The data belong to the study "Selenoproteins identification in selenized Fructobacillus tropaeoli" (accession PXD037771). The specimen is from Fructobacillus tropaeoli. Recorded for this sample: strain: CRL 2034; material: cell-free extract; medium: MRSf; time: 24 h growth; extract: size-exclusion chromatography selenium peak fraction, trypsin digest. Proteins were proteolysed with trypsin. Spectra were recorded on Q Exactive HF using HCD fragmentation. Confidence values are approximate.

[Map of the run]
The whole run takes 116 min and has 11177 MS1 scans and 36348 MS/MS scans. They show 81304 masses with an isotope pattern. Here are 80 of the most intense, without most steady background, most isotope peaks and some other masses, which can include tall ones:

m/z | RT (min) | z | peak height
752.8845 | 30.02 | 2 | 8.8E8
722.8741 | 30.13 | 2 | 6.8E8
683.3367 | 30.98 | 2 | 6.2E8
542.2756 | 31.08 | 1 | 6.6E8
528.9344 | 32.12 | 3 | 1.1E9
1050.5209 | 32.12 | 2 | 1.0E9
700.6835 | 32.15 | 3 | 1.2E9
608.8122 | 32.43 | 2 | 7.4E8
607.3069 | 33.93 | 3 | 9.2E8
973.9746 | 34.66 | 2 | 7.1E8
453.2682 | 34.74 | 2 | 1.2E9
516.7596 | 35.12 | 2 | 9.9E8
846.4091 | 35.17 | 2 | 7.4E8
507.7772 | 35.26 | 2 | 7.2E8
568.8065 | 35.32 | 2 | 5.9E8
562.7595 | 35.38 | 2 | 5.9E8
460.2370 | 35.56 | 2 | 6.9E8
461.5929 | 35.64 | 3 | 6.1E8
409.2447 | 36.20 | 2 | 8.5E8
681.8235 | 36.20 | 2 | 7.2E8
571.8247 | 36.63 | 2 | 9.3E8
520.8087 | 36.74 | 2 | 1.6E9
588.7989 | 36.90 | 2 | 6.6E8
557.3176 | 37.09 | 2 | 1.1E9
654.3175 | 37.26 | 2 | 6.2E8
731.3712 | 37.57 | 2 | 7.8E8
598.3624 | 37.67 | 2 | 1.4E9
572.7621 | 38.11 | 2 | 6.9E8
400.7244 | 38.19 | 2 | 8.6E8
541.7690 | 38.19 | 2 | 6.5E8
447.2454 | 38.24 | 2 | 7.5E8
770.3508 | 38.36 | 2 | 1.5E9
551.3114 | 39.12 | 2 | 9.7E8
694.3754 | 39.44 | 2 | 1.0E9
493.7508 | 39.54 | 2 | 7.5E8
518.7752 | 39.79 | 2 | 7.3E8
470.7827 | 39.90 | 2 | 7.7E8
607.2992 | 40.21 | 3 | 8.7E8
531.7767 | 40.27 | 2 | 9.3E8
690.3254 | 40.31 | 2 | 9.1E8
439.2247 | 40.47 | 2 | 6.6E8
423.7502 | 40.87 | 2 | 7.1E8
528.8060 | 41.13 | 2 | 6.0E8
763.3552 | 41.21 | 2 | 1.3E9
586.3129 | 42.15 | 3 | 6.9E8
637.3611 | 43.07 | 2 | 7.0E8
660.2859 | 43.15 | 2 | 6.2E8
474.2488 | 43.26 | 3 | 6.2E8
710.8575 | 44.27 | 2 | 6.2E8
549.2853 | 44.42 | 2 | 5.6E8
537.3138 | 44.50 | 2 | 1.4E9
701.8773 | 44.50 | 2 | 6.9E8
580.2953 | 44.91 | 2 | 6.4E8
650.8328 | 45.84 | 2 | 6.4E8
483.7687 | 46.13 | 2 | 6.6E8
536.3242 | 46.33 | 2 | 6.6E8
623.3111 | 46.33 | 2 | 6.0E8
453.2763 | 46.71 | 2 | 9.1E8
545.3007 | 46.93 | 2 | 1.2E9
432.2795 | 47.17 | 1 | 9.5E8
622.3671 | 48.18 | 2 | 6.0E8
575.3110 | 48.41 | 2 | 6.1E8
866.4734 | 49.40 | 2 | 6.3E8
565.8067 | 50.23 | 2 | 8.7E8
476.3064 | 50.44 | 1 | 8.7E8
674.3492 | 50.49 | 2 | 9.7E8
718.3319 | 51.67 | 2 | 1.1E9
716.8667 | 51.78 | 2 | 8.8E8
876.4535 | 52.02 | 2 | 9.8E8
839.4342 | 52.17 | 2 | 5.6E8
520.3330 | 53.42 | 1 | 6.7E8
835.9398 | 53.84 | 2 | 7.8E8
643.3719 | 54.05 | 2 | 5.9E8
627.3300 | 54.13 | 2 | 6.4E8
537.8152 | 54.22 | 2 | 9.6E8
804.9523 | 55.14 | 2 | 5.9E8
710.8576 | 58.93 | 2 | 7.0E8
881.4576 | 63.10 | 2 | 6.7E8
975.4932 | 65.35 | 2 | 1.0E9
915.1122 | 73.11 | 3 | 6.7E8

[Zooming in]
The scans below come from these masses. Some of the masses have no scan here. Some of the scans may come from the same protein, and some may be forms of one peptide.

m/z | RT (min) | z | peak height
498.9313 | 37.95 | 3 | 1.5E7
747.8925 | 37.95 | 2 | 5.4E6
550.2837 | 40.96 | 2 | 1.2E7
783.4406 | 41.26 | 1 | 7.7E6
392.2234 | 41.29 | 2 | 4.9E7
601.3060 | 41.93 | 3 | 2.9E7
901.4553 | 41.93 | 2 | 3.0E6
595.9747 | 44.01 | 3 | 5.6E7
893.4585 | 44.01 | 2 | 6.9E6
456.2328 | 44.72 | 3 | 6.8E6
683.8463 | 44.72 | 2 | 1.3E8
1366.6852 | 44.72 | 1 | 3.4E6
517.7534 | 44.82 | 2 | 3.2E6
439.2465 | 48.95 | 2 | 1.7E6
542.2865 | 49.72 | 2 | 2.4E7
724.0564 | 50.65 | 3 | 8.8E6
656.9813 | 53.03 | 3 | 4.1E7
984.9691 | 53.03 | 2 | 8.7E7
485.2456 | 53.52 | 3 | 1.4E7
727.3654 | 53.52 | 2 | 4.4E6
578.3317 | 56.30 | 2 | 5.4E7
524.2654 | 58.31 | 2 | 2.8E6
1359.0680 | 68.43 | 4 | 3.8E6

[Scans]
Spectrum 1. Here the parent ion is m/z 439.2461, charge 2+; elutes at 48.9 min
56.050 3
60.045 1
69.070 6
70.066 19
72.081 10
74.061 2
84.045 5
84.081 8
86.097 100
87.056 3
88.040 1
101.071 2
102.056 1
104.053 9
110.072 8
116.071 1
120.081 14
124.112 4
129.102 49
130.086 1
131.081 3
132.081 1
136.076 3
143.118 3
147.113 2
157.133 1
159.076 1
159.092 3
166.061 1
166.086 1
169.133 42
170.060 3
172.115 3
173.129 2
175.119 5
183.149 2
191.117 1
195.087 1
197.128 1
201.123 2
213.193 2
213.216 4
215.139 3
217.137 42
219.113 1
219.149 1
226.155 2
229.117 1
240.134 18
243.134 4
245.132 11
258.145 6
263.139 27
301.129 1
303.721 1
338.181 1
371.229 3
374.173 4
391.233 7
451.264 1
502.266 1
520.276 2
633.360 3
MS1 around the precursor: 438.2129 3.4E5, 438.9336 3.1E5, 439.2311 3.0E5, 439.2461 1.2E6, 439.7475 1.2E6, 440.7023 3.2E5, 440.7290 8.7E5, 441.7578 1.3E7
Annotated peaks: 86.097 immonium L/I | 217.137 a2+ | 263.139 y2+ | 70.066 immonium P | 240.134 int. EK-H2O | 120.081 immonium F | 245.132 b2+ | 104.053 immonium M | 84.081 immonium K-NH3 | 391.233 y3+ | 258.145 int. EK | 84.045 immonium E-H2O | 374.173 int. MIE | 243.134 int. IE | 633.360 y5+ | 215.139 int. IE-CO | 371.229 int. IEK | 520.276 y4+ | 226.155 int. KP | 102.056 immonium E | 502.266 y4-H2O+ | 166.086 y1+
Putative peptide: IMIEKPF - leaning, 70%
Protein: Glucose-6-phosphate 1-dehydrogenase (zwf, A0ABN9YYD4), if the peptide is right

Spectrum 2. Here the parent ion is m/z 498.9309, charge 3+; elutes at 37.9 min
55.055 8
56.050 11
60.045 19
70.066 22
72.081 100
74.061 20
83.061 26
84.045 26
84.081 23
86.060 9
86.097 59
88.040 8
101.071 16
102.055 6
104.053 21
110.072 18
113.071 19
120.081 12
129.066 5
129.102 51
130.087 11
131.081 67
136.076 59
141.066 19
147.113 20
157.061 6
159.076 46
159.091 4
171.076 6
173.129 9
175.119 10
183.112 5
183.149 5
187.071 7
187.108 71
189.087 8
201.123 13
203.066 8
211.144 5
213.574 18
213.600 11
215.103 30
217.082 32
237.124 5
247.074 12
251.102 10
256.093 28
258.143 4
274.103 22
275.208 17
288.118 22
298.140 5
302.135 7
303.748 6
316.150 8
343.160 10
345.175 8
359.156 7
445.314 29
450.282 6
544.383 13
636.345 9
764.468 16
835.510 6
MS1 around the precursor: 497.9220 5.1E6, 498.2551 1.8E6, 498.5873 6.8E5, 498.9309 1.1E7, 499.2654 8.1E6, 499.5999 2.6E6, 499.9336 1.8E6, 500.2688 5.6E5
Annotated peaks: 72.081 immonium V | 187.108 int. DV-CO | 131.081 a2+ | 136.076 immonium Y | 86.097 immonium L/I | 129.102 y1-H2O+ | 159.076 b2+ | 217.082 int. TD | 215.103 int. DV | 445.314 y4+ | 256.093 b3-H2O+ | 84.081 immonium K-NH3 | 274.103 b3+ | 288.118 int. TDA | 74.061 y1++ | 147.113 y1+ | 141.066 b2-H2O+ | 60.045 immonium S | 275.208 y2+ | 764.468 y7+ | 101.071 int. AG-CO | 544.383 y5+ | 201.123 int. VT | 130.087 y1-NH3+ | 173.129 int. VT-CO | 316.150 int. DVT | 189.087 int. TD-CO | 203.066 int. SD | 88.040 immonium D | 302.135 int. SDV | 187.071 int. DA | 359.156 int. TDAA | 835.510 y8+ | 129.066 int. AG | 298.140 int. DVT-H2O | 183.112 int. VT-H2O
Putative peptide: ASDVTDAAGYVGLKK - confident, 99%
Protein: Glucose-6-phosphate 1-dehydrogenase (zwf, A0ABN9YYD4)

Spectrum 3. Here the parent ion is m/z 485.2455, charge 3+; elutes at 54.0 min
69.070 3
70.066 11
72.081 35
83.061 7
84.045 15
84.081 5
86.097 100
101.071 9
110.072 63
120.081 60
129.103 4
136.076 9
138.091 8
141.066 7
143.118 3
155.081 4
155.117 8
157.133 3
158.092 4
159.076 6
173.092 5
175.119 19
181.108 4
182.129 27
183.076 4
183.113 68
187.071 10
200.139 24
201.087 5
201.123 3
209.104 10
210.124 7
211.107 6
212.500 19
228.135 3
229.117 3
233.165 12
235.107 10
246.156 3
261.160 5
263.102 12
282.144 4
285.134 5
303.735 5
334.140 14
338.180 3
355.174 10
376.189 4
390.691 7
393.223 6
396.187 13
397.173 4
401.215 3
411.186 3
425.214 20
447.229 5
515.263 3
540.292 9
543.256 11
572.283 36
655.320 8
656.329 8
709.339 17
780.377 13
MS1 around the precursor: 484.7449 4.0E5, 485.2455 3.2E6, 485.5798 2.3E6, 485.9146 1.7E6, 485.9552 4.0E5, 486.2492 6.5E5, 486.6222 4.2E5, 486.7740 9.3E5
Annotated peaks: 86.097 immonium L/I | 110.072 immonium H | 120.081 immonium F | 572.283 y4+ | 72.081 immonium V | 200.139 a2+ | 425.214 y3+ | 175.119 y1+ | 709.339 y5+ | 84.045 immonium Q-NH3 | 334.140 int. ADF | 396.187 b4-H2O+ | 780.377 y6+ | 233.165 int. FI-CO | 263.102 int. DF | 543.256 b5-H2O+ | 235.107 int. FS | 209.104 int. AH | 187.071 int. AD | 355.174 y5++ | 101.071 a1+ | 136.076 immonium Y | 656.329 b6-H2O+ | 210.124 b2-H2O+ | 390.691 y6++ | 211.107 b2-NH3+ | 159.076 int. AD-CO | 447.229 y7++ | 261.160 int. FI | 285.134 int. HF | 158.092 y1-NH3+ | 397.173 b4-NH3+ | 282.144 b3-NH3+ | 181.108 int. AH-CO | 338.180 y2+ | 228.135 b2+ | 515.263 b9++
Putative peptide: QVADFIAHFSYR - confident, 99%
Protein: Glucose-6-phosphate 1-dehydrogenase (zwf, A0ABN9YYD4)

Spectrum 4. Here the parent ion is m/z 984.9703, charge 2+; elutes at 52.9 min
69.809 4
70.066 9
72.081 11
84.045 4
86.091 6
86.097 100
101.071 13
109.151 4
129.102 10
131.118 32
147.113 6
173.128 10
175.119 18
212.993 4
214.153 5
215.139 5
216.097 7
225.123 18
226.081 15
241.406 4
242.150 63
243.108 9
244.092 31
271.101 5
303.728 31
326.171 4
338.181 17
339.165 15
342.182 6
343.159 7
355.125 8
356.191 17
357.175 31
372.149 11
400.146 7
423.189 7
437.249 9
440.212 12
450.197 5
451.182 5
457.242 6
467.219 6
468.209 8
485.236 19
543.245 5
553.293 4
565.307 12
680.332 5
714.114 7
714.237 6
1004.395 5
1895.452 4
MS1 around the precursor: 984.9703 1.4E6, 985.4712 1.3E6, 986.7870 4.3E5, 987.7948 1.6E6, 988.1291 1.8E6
Annotated peaks: 86.097 immonium L/I | 242.150 b2+ | 244.092 int. NE | 357.175 int. NEL | 485.236 b4+ | 175.119 y1+ | 225.123 b2-NH3+ | 356.191 b3+ | 338.181 y2+ | 226.081 int. NE-H2O | 339.165 b3-NH3+ | 101.071 immonium Q | 565.307 y4+ | 372.149 int. QNE | 72.081 immonium V | 437.249 y3+ | 243.108 int. QN | 468.209 b4-NH3+ | 343.159 int. DQV | 216.097 int. NE-CO | 457.242 a4+ | 467.219 b4-H2O+ | 215.139 int. LT | 680.332 y5+ | 214.153 a2+ | 84.045 immonium E-H2O
Putative peptide: LQNELTEAFNEDQVYR - confident, 99%
Protein: Glucose-6-phosphate 1-dehydrogenase (zwf, A0ABN9YYD4)

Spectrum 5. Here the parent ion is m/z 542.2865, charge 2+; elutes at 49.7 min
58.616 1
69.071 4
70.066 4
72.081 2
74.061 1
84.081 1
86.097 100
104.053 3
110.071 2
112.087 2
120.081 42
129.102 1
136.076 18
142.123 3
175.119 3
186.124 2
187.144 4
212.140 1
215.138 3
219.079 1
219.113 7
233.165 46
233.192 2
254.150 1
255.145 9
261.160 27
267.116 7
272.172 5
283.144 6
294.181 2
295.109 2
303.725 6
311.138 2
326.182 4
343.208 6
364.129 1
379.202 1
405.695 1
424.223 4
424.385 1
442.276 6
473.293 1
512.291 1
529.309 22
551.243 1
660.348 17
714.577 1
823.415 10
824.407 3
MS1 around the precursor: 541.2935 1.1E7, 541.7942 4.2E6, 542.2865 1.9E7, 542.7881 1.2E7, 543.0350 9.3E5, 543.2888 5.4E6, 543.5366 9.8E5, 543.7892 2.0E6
Annotated peaks: 86.097 immonium L/I | 233.165 a2+ | 120.081 immonium F | 261.160 b2+ | 529.309 y5+ | 136.076 immonium Y | 660.348 y6+ | 823.415 y7+ | 255.145 y2-NH3+ | 267.116 int. YM-CO | 442.276 y4+ | 283.144 int. FY-CO | 343.208 y3+ | 272.172 y2+ | 424.223 b3+ | 70.066 immonium P | 326.182 y3-NH3+ | 104.053 immonium M | 175.119 y1+ | 311.138 int. FY | 72.081 immonium V | 112.087 immonium R-NH3 | 295.109 int. YM | 219.079 int. MS
Putative peptide: IFYMSVAPR - confident, 99%
Protein: Glucose-6-phosphate 1-dehydrogenase (zwf, A0ABN9YYD4)

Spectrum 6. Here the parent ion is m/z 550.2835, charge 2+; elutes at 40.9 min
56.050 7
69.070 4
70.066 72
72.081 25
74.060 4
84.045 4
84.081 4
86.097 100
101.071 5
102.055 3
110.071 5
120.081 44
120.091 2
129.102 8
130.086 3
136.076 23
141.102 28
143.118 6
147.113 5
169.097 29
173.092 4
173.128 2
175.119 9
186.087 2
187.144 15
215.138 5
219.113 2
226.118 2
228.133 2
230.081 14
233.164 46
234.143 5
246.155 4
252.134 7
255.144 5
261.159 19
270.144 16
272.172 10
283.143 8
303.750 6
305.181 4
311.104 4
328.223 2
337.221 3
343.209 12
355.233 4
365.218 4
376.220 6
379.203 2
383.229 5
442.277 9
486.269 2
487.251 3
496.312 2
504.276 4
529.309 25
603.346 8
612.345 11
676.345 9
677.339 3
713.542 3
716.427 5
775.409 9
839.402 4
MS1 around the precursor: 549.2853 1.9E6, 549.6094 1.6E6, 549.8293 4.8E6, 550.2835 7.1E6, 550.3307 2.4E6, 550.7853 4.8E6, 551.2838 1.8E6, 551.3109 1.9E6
Compared with scan 5, this peptide measures about 15.99 Da heavier. Shared peaks include scan 5's b2+, y1+, y2+, y3+, y4+ and y5+. Shifted by that mass: scan 5's y6+ to 676.345, y7+ to 839.402.
Annotated peaks: 86.097 immonium L/I | 70.066 immonium P | 233.164 a2+ | 120.081 immonium F | 169.097 int. AP | 141.102 int. AP-CO | 72.081 immonium V | 529.309 y5+ | 136.076 immonium Y | 261.159 b2+ | 343.209 y3+ | 612.345 y6-CH4SO+ | 272.172 y2+ | 175.119 y1+ | 775.409 y7-CH4SO+ | 442.277 y4+ | 676.345 y6+ | 255.144 y2-NH3+ | 839.402 y7+ | 311.104 int. YM(ox)
Putative peptide: IFYM(ox)SVAPR - confident, 99%
Protein: Glucose-6-phosphate 1-dehydrogenase (zwf, A0ABN9YYD4)

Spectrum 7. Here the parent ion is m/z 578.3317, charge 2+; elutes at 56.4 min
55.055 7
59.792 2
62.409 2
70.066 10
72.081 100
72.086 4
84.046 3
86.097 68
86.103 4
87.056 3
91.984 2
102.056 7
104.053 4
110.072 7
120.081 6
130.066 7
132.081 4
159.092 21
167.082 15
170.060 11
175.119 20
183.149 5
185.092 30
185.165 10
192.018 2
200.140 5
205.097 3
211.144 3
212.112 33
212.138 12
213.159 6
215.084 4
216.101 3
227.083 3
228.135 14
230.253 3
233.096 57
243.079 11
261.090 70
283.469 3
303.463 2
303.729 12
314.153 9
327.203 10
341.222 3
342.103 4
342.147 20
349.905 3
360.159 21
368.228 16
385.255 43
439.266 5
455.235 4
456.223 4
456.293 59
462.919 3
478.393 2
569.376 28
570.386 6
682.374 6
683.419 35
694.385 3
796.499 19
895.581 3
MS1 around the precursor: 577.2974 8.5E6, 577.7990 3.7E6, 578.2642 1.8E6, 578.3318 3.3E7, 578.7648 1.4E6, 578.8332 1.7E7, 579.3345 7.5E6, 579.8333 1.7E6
Annotated peaks: 72.081 immonium V | 261.090 b2+ | 86.097 immonium L/I | 456.293 y4+ | 233.096 a2+ | 385.255 y3+ | 683.419 y6+ | 569.376 y5+ | 360.159 b3+ | 175.119 y1+ | 342.147 b3-H2O+ | 796.499 y7+ | 368.228 y3-NH3+ | 228.135 int. LN | 243.079 b2-H2O+ | 70.066 immonium P | 185.165 int. VL-CO | 327.203 int. VLN | 102.056 a1+ | 213.159 int. VL | 439.266 y4-NH3+ | 183.149 int. PL-CO | 200.140 int. LN-CO | 455.235 b4-H2O+ | 104.053 immonium M | 87.056 immonium N | 84.046 immonium E-H2O | 211.144 int. PL
Putative peptide: EMVLNIAPLR - confident, 99%
Protein: Glucose-6-phosphate 1-dehydrogenase (zwf, A0ABN9YYD4)

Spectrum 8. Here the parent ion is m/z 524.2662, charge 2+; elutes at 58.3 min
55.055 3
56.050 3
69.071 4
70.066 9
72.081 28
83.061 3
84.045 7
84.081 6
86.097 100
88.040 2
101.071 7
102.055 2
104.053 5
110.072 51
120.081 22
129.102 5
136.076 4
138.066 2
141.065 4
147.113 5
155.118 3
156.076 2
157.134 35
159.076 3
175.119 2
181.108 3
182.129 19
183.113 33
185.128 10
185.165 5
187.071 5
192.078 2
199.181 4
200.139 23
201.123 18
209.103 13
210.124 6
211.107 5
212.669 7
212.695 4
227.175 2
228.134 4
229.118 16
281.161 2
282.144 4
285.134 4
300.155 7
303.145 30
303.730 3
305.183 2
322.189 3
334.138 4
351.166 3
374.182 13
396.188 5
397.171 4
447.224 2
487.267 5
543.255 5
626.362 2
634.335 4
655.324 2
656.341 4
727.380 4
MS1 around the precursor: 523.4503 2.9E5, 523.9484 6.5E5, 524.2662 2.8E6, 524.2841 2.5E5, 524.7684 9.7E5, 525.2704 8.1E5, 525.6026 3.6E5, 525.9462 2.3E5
Against scan 3, this peptide measures about 406.20 Da lighter. The peaks in common include that scan's b2+. Moved by the same mass: scan 3's y5+ to 303.145 (y2+ here), y6+ to 374.182 (y3+ here).
Annotated peaks: 86.097 immonium L/I | 110.072 immonium H | 157.134 int. IA-CO | 303.145 y2+ | 72.081 immonium V | 200.139 a2+ | 120.081 immonium F | 374.182 y3+ | 209.103 int. AH | 185.128 int. IA | 101.071 a1+ | 84.045 immonium Q-NH3 | 210.124 b2-H2O+ | 543.255 b5-H2O+ | 396.188 b4-H2O+ | 211.107 b2-NH3+ | 487.267 y4+ | 187.071 int. AD | 397.171 b4-NH3+ | 634.335 y5+ | 727.380 b7-H2O+ | 334.138 int. ADF | 228.134 b2+ | 285.134 y2-H2O+ | 282.144 b3-NH3+ | 656.341 b6-H2O+ | 181.108 int. AH-CO | 159.076 int. AD-CO | 322.189 int. IAH | 447.224 int. ADFI | 88.040 immonium D | 281.161 b3-H2O+
Putative peptide: QVADFIAHF - confident, 99%
Protein: Glucose-6-phosphate 1-dehydrogenase (zwf, A0ABN9YYD4)

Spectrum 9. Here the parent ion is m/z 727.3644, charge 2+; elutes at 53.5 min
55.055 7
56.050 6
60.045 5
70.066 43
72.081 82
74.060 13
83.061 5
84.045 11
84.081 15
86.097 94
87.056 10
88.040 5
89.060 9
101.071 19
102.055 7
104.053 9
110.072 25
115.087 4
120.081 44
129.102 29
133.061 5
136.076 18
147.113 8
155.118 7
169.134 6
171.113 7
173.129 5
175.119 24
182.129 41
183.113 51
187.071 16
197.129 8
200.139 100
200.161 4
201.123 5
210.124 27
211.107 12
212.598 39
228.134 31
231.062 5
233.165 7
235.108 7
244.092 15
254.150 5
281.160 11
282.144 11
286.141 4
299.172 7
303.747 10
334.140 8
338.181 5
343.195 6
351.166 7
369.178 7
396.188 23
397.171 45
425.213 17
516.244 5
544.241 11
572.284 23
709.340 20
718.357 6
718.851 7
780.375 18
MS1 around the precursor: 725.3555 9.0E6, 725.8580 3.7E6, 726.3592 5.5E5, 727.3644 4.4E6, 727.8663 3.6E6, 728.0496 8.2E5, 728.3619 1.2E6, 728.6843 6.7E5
Same neutral mass as scan 3, in a different charge state and at about the same time. Shared peaks include scan 3's b2+, y1+, y2+, y3+, y4+, y5+ and y6+.
Annotated peaks: 200.139 a2+ | 86.097 immonium L/I | 72.081 immonium V | 397.171 b4-NH3+ | 120.081 immonium F | 228.134 b2+ | 210.124 b2-H2O+ | 110.072 immonium H | 175.119 y1+ | 396.188 b4-H2O+ | 572.284 y4+ | 709.340 y5+ | 101.071 a1+ | 136.076 immonium Y | 780.375 y6+ | 425.213 y3+ | 187.071 int. AD | 211.107 b2-NH3+ | 282.144 b3-NH3+ | 544.241 b5-NH3+ | 281.160 b3-H2O+ | 84.045 immonium Q-NH3 | 334.140 int. ADF | 299.172 b3+ | 171.113 int. VA | 235.108 int. FS | 718.851 prec-NH3++ | 718.357 prec-H2O++ | 88.040 immonium D | 338.181 y2+ | 60.045 immonium S | 286.141 int. VAD
Putative peptide: QVADFIAHFSYR - confident, 99%
Protein: Glucose-6-phosphate 1-dehydrogenase (zwf, A0ABN9YYD4)

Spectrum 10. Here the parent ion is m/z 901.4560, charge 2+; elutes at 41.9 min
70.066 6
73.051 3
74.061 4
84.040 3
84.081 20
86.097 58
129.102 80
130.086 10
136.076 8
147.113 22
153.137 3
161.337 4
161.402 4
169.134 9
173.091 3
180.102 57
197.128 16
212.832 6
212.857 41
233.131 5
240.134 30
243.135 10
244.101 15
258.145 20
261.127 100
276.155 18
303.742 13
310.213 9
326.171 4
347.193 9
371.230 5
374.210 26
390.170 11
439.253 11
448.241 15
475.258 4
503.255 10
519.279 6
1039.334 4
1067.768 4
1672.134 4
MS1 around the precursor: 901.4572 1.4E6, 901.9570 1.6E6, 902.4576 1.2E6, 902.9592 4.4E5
Annotated peaks: 261.127 b2+ | 129.102 y1-H2O+ | 86.097 immonium L/I | 374.210 b3+ | 147.113 y1+ | 258.145 y2-H2O+ | 84.081 immonium K-NH3 | 276.155 y2+ | 197.128 b2-CH4SO+ | 448.241 y4+ | 439.253 b4-CH4SO+ | 390.170 int. M(ox)IE | 503.255 b4+ | 130.086 y1-NH3+ | 243.135 int. IE | 347.193 y3+ | 310.213 b3-CH4SO+ | 136.076 immonium Y | 519.279 y5+ | 70.066 immonium P | 371.230 int. IEK | 233.131 a2+ | 475.258 a4+ | 74.061 immonium T | 173.091 int. AT
Putative peptide: IM(ox)IEKPFGTSYATAEK - confident, 99%
Protein: Glucose-6-phosphate 1-dehydrogenase (zwf, A0ABN9YYD4)

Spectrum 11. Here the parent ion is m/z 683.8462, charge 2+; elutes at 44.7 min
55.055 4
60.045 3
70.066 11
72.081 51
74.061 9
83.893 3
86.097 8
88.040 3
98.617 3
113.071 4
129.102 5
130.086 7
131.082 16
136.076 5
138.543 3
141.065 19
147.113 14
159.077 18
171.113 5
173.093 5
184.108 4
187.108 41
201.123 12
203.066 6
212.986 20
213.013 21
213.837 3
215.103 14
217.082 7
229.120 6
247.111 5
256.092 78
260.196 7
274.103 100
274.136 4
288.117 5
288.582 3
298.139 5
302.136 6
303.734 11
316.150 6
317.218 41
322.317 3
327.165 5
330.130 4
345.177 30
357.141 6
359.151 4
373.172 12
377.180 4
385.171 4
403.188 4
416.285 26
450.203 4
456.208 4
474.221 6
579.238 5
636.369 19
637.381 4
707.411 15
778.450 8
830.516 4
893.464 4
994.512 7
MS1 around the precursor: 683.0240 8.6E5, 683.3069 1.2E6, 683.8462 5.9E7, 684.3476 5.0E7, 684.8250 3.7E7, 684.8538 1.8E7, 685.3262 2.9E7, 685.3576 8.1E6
Compared with scan 2, the neutral mass is about 128.09 Da lighter. The peaks in common include scan 2's b2+, b3+ and y1+. Shifted by that mass: that scan's y4+ to 317.218 (y3+ here), y5+ to 416.285 (y4+ here), y7+ to 636.369 (y6+ here), y8+ to 707.411 (y7+ here).
Annotated peaks: 274.103 b3+ | 256.092 b3-H2O+ | 72.081 immonium V | 187.108 int. DV-CO | 317.218 y3+ | 345.177 a4+ | 416.285 y4+ | 636.369 y6+ | 141.065 b2-H2O+ | 159.077 b2+ | 131.082 a2+ | 707.411 y7+ | 215.103 int. DV | 147.113 y1+ | 201.123 int. VT | 373.172 b4+ | 74.061 immonium T | 86.097 immonium L/I | 778.450 y8+ | 994.512 y10+ | 217.082 int. TD | 130.086 y1-NH3+ | 260.196 y2+ | 203.066 int. SD | 316.150 int. DVT | 302.136 int. SDV | 474.221 b5+ | 129.102 y1-H2O+ | 171.113 int. GL | 298.139 int. DVT-H2O | 288.117 int. TDA | 136.076 immonium Y | 456.208 b5-H2O+ | 893.464 y9+ | 377.180 int. GYVG | 88.040 immonium D | 60.045 immonium S
Putative peptide: ASDVTDAAGYVGLK - confident, 99%
Protein: Glucose-6-phosphate 1-dehydrogenase (zwf, A0ABN9YYD4)

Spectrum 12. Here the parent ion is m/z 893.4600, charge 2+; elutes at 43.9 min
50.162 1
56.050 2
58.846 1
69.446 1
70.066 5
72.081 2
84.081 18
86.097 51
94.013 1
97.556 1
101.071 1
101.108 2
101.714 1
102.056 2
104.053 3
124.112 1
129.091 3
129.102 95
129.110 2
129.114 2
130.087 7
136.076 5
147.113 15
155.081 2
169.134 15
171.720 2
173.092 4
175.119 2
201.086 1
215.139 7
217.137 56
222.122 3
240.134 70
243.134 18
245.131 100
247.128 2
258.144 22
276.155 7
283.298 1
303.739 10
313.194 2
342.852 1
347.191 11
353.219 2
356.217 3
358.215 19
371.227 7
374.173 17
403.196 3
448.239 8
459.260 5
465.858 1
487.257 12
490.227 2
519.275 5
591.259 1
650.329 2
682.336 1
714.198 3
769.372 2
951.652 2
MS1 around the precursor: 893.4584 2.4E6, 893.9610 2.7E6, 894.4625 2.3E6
Compared with scan 10, the neutral mass is about 15.99 Da lighter. Shared peaks include scan 10's y1+, y2+, y3+, y4+ and y5+. Moved by the same mass: that scan's b2+ to 245.131, b3+ to 358.215, b4+ to 487.257.
Annotated peaks: 245.131 b2+ | 129.102 y1-H2O+ | 217.137 a2+ | 86.097 immonium L/I | 258.144 y2-H2O+ | 358.215 b3+ | 84.081 immonium K-NH3 | 243.134 int. IE | 374.173 int. MIE | 147.113 y1+ | 487.257 b4+ | 347.191 y3+ | 448.239 y4+ | 130.087 y1-NH3+ | 371.227 int. IEK | 276.155 y2+ | 215.139 int. IE-CO | 459.260 a4+ | 136.076 immonium Y | 519.275 y5+ | 70.066 immonium P | 173.092 int. AT | 403.196 int. PFGT | 104.053 immonium M | 102.056 immonium E | 650.329 y12++ | 353.219 int. IEK-H2O | 155.081 int. AT-H2O | 490.227 int. PFGTS | 101.108 immonium K | 769.372 y7+ | 682.336 y6+ | 201.086 int. AE
Putative peptide: IMIEKPFGTSYATAEK - confident, 99%
Protein: Glucose-6-phosphate 1-dehydrogenase (zwf, A0ABN9YYD4)

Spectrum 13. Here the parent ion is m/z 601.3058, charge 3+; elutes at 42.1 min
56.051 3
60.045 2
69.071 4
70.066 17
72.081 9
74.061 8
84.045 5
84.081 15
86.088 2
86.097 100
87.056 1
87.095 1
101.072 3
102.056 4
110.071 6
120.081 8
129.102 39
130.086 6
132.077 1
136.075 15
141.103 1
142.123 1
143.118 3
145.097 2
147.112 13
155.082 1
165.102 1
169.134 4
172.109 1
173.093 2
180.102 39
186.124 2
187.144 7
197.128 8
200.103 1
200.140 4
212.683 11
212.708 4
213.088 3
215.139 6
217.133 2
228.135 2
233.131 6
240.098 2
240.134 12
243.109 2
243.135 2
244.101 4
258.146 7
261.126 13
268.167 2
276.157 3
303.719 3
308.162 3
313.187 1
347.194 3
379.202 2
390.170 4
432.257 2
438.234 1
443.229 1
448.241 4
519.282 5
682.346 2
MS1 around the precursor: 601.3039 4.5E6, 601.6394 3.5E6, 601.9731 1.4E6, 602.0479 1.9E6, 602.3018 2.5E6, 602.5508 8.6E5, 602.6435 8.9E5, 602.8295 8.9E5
The same neutral mass as scan 10, at another charge and at about the same time. Recurring here: scan 10's b2+, y1+, y2+, y3+, y4+ and y5+.
Annotated peaks: 86.097 immonium L/I | 129.102 y1-H2O+ | 70.066 immonium P | 84.081 immonium K-NH3 | 136.075 immonium Y | 261.126 b2+ | 147.112 y1+ | 197.128 b2-CH4SO+ | 74.061 y1++ | 120.081 immonium F | 258.146 y2-H2O+ | 233.131 a2+ | 130.086 y1-NH3+ | 215.139 int. IE-CO | 519.282 y5+ | 84.045 immonium E-H2O | 102.056 immonium E | 448.241 y4+ | 390.170 int. M(ox)IE | 347.194 y3+ | 276.157 y2+ | 243.135 int. IE | 173.093 int. AT | 682.346 y6+ | 60.045 immonium S | 145.097 int. AT-CO | 155.082 int. AT-H2O | 438.234 b7++
Putative peptide: IM(ox)IEKPFGTSYATAEK - confident, 99%
Protein: Glucose-6-phosphate 1-dehydrogenase (zwf, A0ABN9YYD4)

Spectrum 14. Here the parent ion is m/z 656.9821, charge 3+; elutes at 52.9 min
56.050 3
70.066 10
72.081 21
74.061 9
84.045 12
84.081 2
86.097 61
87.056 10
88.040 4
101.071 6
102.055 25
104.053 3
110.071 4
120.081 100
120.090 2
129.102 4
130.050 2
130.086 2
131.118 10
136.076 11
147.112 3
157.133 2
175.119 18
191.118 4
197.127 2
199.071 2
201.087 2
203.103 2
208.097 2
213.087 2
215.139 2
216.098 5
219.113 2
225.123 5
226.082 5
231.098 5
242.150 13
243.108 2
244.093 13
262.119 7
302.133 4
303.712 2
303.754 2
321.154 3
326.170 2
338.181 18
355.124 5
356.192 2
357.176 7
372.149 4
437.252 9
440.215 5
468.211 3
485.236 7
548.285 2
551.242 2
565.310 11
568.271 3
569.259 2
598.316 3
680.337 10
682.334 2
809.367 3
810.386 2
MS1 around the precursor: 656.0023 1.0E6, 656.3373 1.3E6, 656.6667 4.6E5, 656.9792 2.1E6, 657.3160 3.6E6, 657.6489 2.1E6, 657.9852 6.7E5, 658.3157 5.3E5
Same neutral mass as scan 4, in a different charge state and at about the same time. Shared peaks include that scan's b2+, b3+, b4+, y1+, y2+, y3+, y4+ and y5+.
Annotated peaks: 120.081 immonium F | 86.097 immonium L/I | 102.055 immonium E | 72.081 immonium V | 175.119 y1+ | 338.181 y2+ | 244.093 int. NE | 242.150 b2+ | 84.045 immonium E-H2O | 136.076 immonium Y | 565.310 y4+ | 680.337 y5+ | 87.056 immonium N | 437.252 y3+ | 74.061 immonium T | 485.236 b4+ | 262.119 int. FN | 357.176 int. NEL | 101.071 immonium Q | 226.082 int. NE-H2O | 231.098 int. TE | 216.098 int. NE-CO | 225.123 b2-NH3+ | 88.040 immonium D | 191.118 int. AF-CO | 372.149 int. QNE | 302.133 int. TEA | 598.316 b5+ | 321.154 y2-NH3+ | 468.211 b4-NH3+ | 213.087 int. TE-H2O | 548.285 y4-NH3+ | 682.334 b6-NH3+ | 215.139 int. LT | 356.192 b3+ | 197.127 int. LT-H2O | 219.113 int. AF | 243.108 int. QN | 201.087 int. EA | 203.103 int. TE-CO
Putative peptide: LQNELTEAFNEDQVYR - confident, 99%
Protein: Glucose-6-phosphate 1-dehydrogenase (zwf, A0ABN9YYD4)

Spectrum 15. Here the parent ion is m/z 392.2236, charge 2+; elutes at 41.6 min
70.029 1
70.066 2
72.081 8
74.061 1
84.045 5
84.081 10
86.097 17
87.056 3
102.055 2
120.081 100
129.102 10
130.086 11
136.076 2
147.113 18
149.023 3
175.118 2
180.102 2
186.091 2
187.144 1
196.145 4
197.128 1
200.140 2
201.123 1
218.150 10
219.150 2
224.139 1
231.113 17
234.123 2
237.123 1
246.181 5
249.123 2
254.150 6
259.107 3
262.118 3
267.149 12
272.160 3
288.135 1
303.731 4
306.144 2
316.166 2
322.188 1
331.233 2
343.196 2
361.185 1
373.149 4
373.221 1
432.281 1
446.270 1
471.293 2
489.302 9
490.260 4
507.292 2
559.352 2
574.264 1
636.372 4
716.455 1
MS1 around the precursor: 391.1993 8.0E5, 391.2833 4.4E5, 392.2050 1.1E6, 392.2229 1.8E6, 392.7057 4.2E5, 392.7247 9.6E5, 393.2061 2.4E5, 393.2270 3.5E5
Annotated peaks: 120.081 immonium F | 147.113 y1+ | 86.097 immonium L/I | 267.149 a2+ | 130.086 y1-NH3+ | 218.150 y2+ | 129.102 y1-H2O+ | 84.081 immonium K-NH3 | 489.302 y5+ | 254.150 int. GTI-H2O | 636.372 y6+ | 272.160 int. GTI | 306.144 int. FGT | 331.233 y3+ | 200.140 y2-H2O+ | 471.293 y5-H2O+ | 219.150 y2+ M+1 | 343.196 int. GTIA | 288.135 int. FGT-H2O | 74.061 immonium T | 432.281 y4+ | 201.123 y2-NH3+
Putative peptide: FFGTIAK - confident, 99%
Protein: Glucose-6-phosphate 1-dehydrogenase (zwf, A0ABN9YYD4)

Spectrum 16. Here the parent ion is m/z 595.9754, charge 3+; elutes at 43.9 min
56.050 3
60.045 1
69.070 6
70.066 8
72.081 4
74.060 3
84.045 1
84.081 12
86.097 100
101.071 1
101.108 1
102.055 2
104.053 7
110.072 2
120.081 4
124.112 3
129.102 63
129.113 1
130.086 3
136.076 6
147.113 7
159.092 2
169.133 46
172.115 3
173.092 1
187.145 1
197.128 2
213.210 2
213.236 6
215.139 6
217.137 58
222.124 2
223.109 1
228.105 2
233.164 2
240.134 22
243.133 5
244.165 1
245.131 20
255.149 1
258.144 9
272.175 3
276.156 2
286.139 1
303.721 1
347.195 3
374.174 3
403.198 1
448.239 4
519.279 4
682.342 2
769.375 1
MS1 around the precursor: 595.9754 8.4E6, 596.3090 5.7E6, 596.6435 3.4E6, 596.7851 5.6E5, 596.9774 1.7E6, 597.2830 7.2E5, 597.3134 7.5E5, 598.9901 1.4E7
Same neutral mass as scan 12, at another charge and at about the same time. Shared peaks include that scan's b2+, y1+, y2+, y3+, y4+, y5+, y6+ and y7+.
Annotated peaks: 86.097 immonium L/I | 129.102 y1-H2O+ | 217.137 a2+ | 245.131 b2+ | 84.081 immonium K-NH3 | 258.144 y2-H2O+ | 70.066 immonium P | 104.053 immonium M | 147.113 y1+ | 136.076 immonium Y | 215.139 int. IE-CO | 243.133 int. IE | 519.279 y5+ | 448.239 y4+ | 120.081 immonium F | 130.086 y1-NH3+ | 74.060 y1++ | 347.195 y3+ | 374.174 int. MIE | 276.156 y2+ | 102.055 immonium E | 682.342 y6+ | 769.375 y7+ | 84.045 immonium E-H2O | 403.198 int. PFGT | 173.092 int. AT | 60.045 immonium S | 101.108 immonium K
Putative peptide: IMIEKPFGTSYATAEK - confident, 99%
Protein: Glucose-6-phosphate 1-dehydrogenase (zwf, A0ABN9YYD4)

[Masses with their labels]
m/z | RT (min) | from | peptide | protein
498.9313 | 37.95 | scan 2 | ASDVTDAAGYVGLKK | zwf
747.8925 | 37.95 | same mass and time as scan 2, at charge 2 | ASDVTDAAGYVGLKK | zwf
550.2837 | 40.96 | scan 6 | IFYM(ox)SVAPR | zwf
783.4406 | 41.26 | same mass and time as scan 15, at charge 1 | FFGTIAK | zwf
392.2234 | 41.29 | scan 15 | FFGTIAK | zwf
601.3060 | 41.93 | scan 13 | IM(ox)IEKPFGTSYATAEK | zwf
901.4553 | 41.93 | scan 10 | IM(ox)IEKPFGTSYATAEK | zwf
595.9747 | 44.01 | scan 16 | IMIEKPFGTSYATAEK | zwf
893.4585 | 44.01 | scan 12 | IMIEKPFGTSYATAEK | zwf
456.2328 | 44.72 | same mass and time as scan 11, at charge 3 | ASDVTDAAGYVGLK | zwf
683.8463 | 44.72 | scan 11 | ASDVTDAAGYVGLK | zwf
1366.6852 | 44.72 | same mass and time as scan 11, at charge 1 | ASDVTDAAGYVGLK | zwf
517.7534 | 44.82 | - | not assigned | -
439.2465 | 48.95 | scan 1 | IMIEKPF (uncertain) | zwf, if the peptide is right
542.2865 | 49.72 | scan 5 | IFYMSVAPR | zwf
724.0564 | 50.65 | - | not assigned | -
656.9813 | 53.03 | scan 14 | LQNELTEAFNEDQVYR | zwf
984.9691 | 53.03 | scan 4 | LQNELTEAFNEDQVYR | zwf
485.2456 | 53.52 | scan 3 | QVADFIAHFSYR | zwf
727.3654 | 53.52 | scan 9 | QVADFIAHFSYR | zwf
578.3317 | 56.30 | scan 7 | EMVLNIAPLR | zwf
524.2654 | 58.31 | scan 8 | QVADFIAHF | zwf
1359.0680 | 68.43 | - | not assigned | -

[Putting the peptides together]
- Scans 2, 3, 4, 5, 6, 7, 8, 9, 10, 11, 12, 13, 14, 15 and 16: 9 peptides of Glucose-6-phosphate 1-dehydrogenase (zwf, A0ABN9YYD4). These scans cover residues 71-97, 113-128, 144-175 and 183-192 of its 486 residues. Scan 1 may belong here too.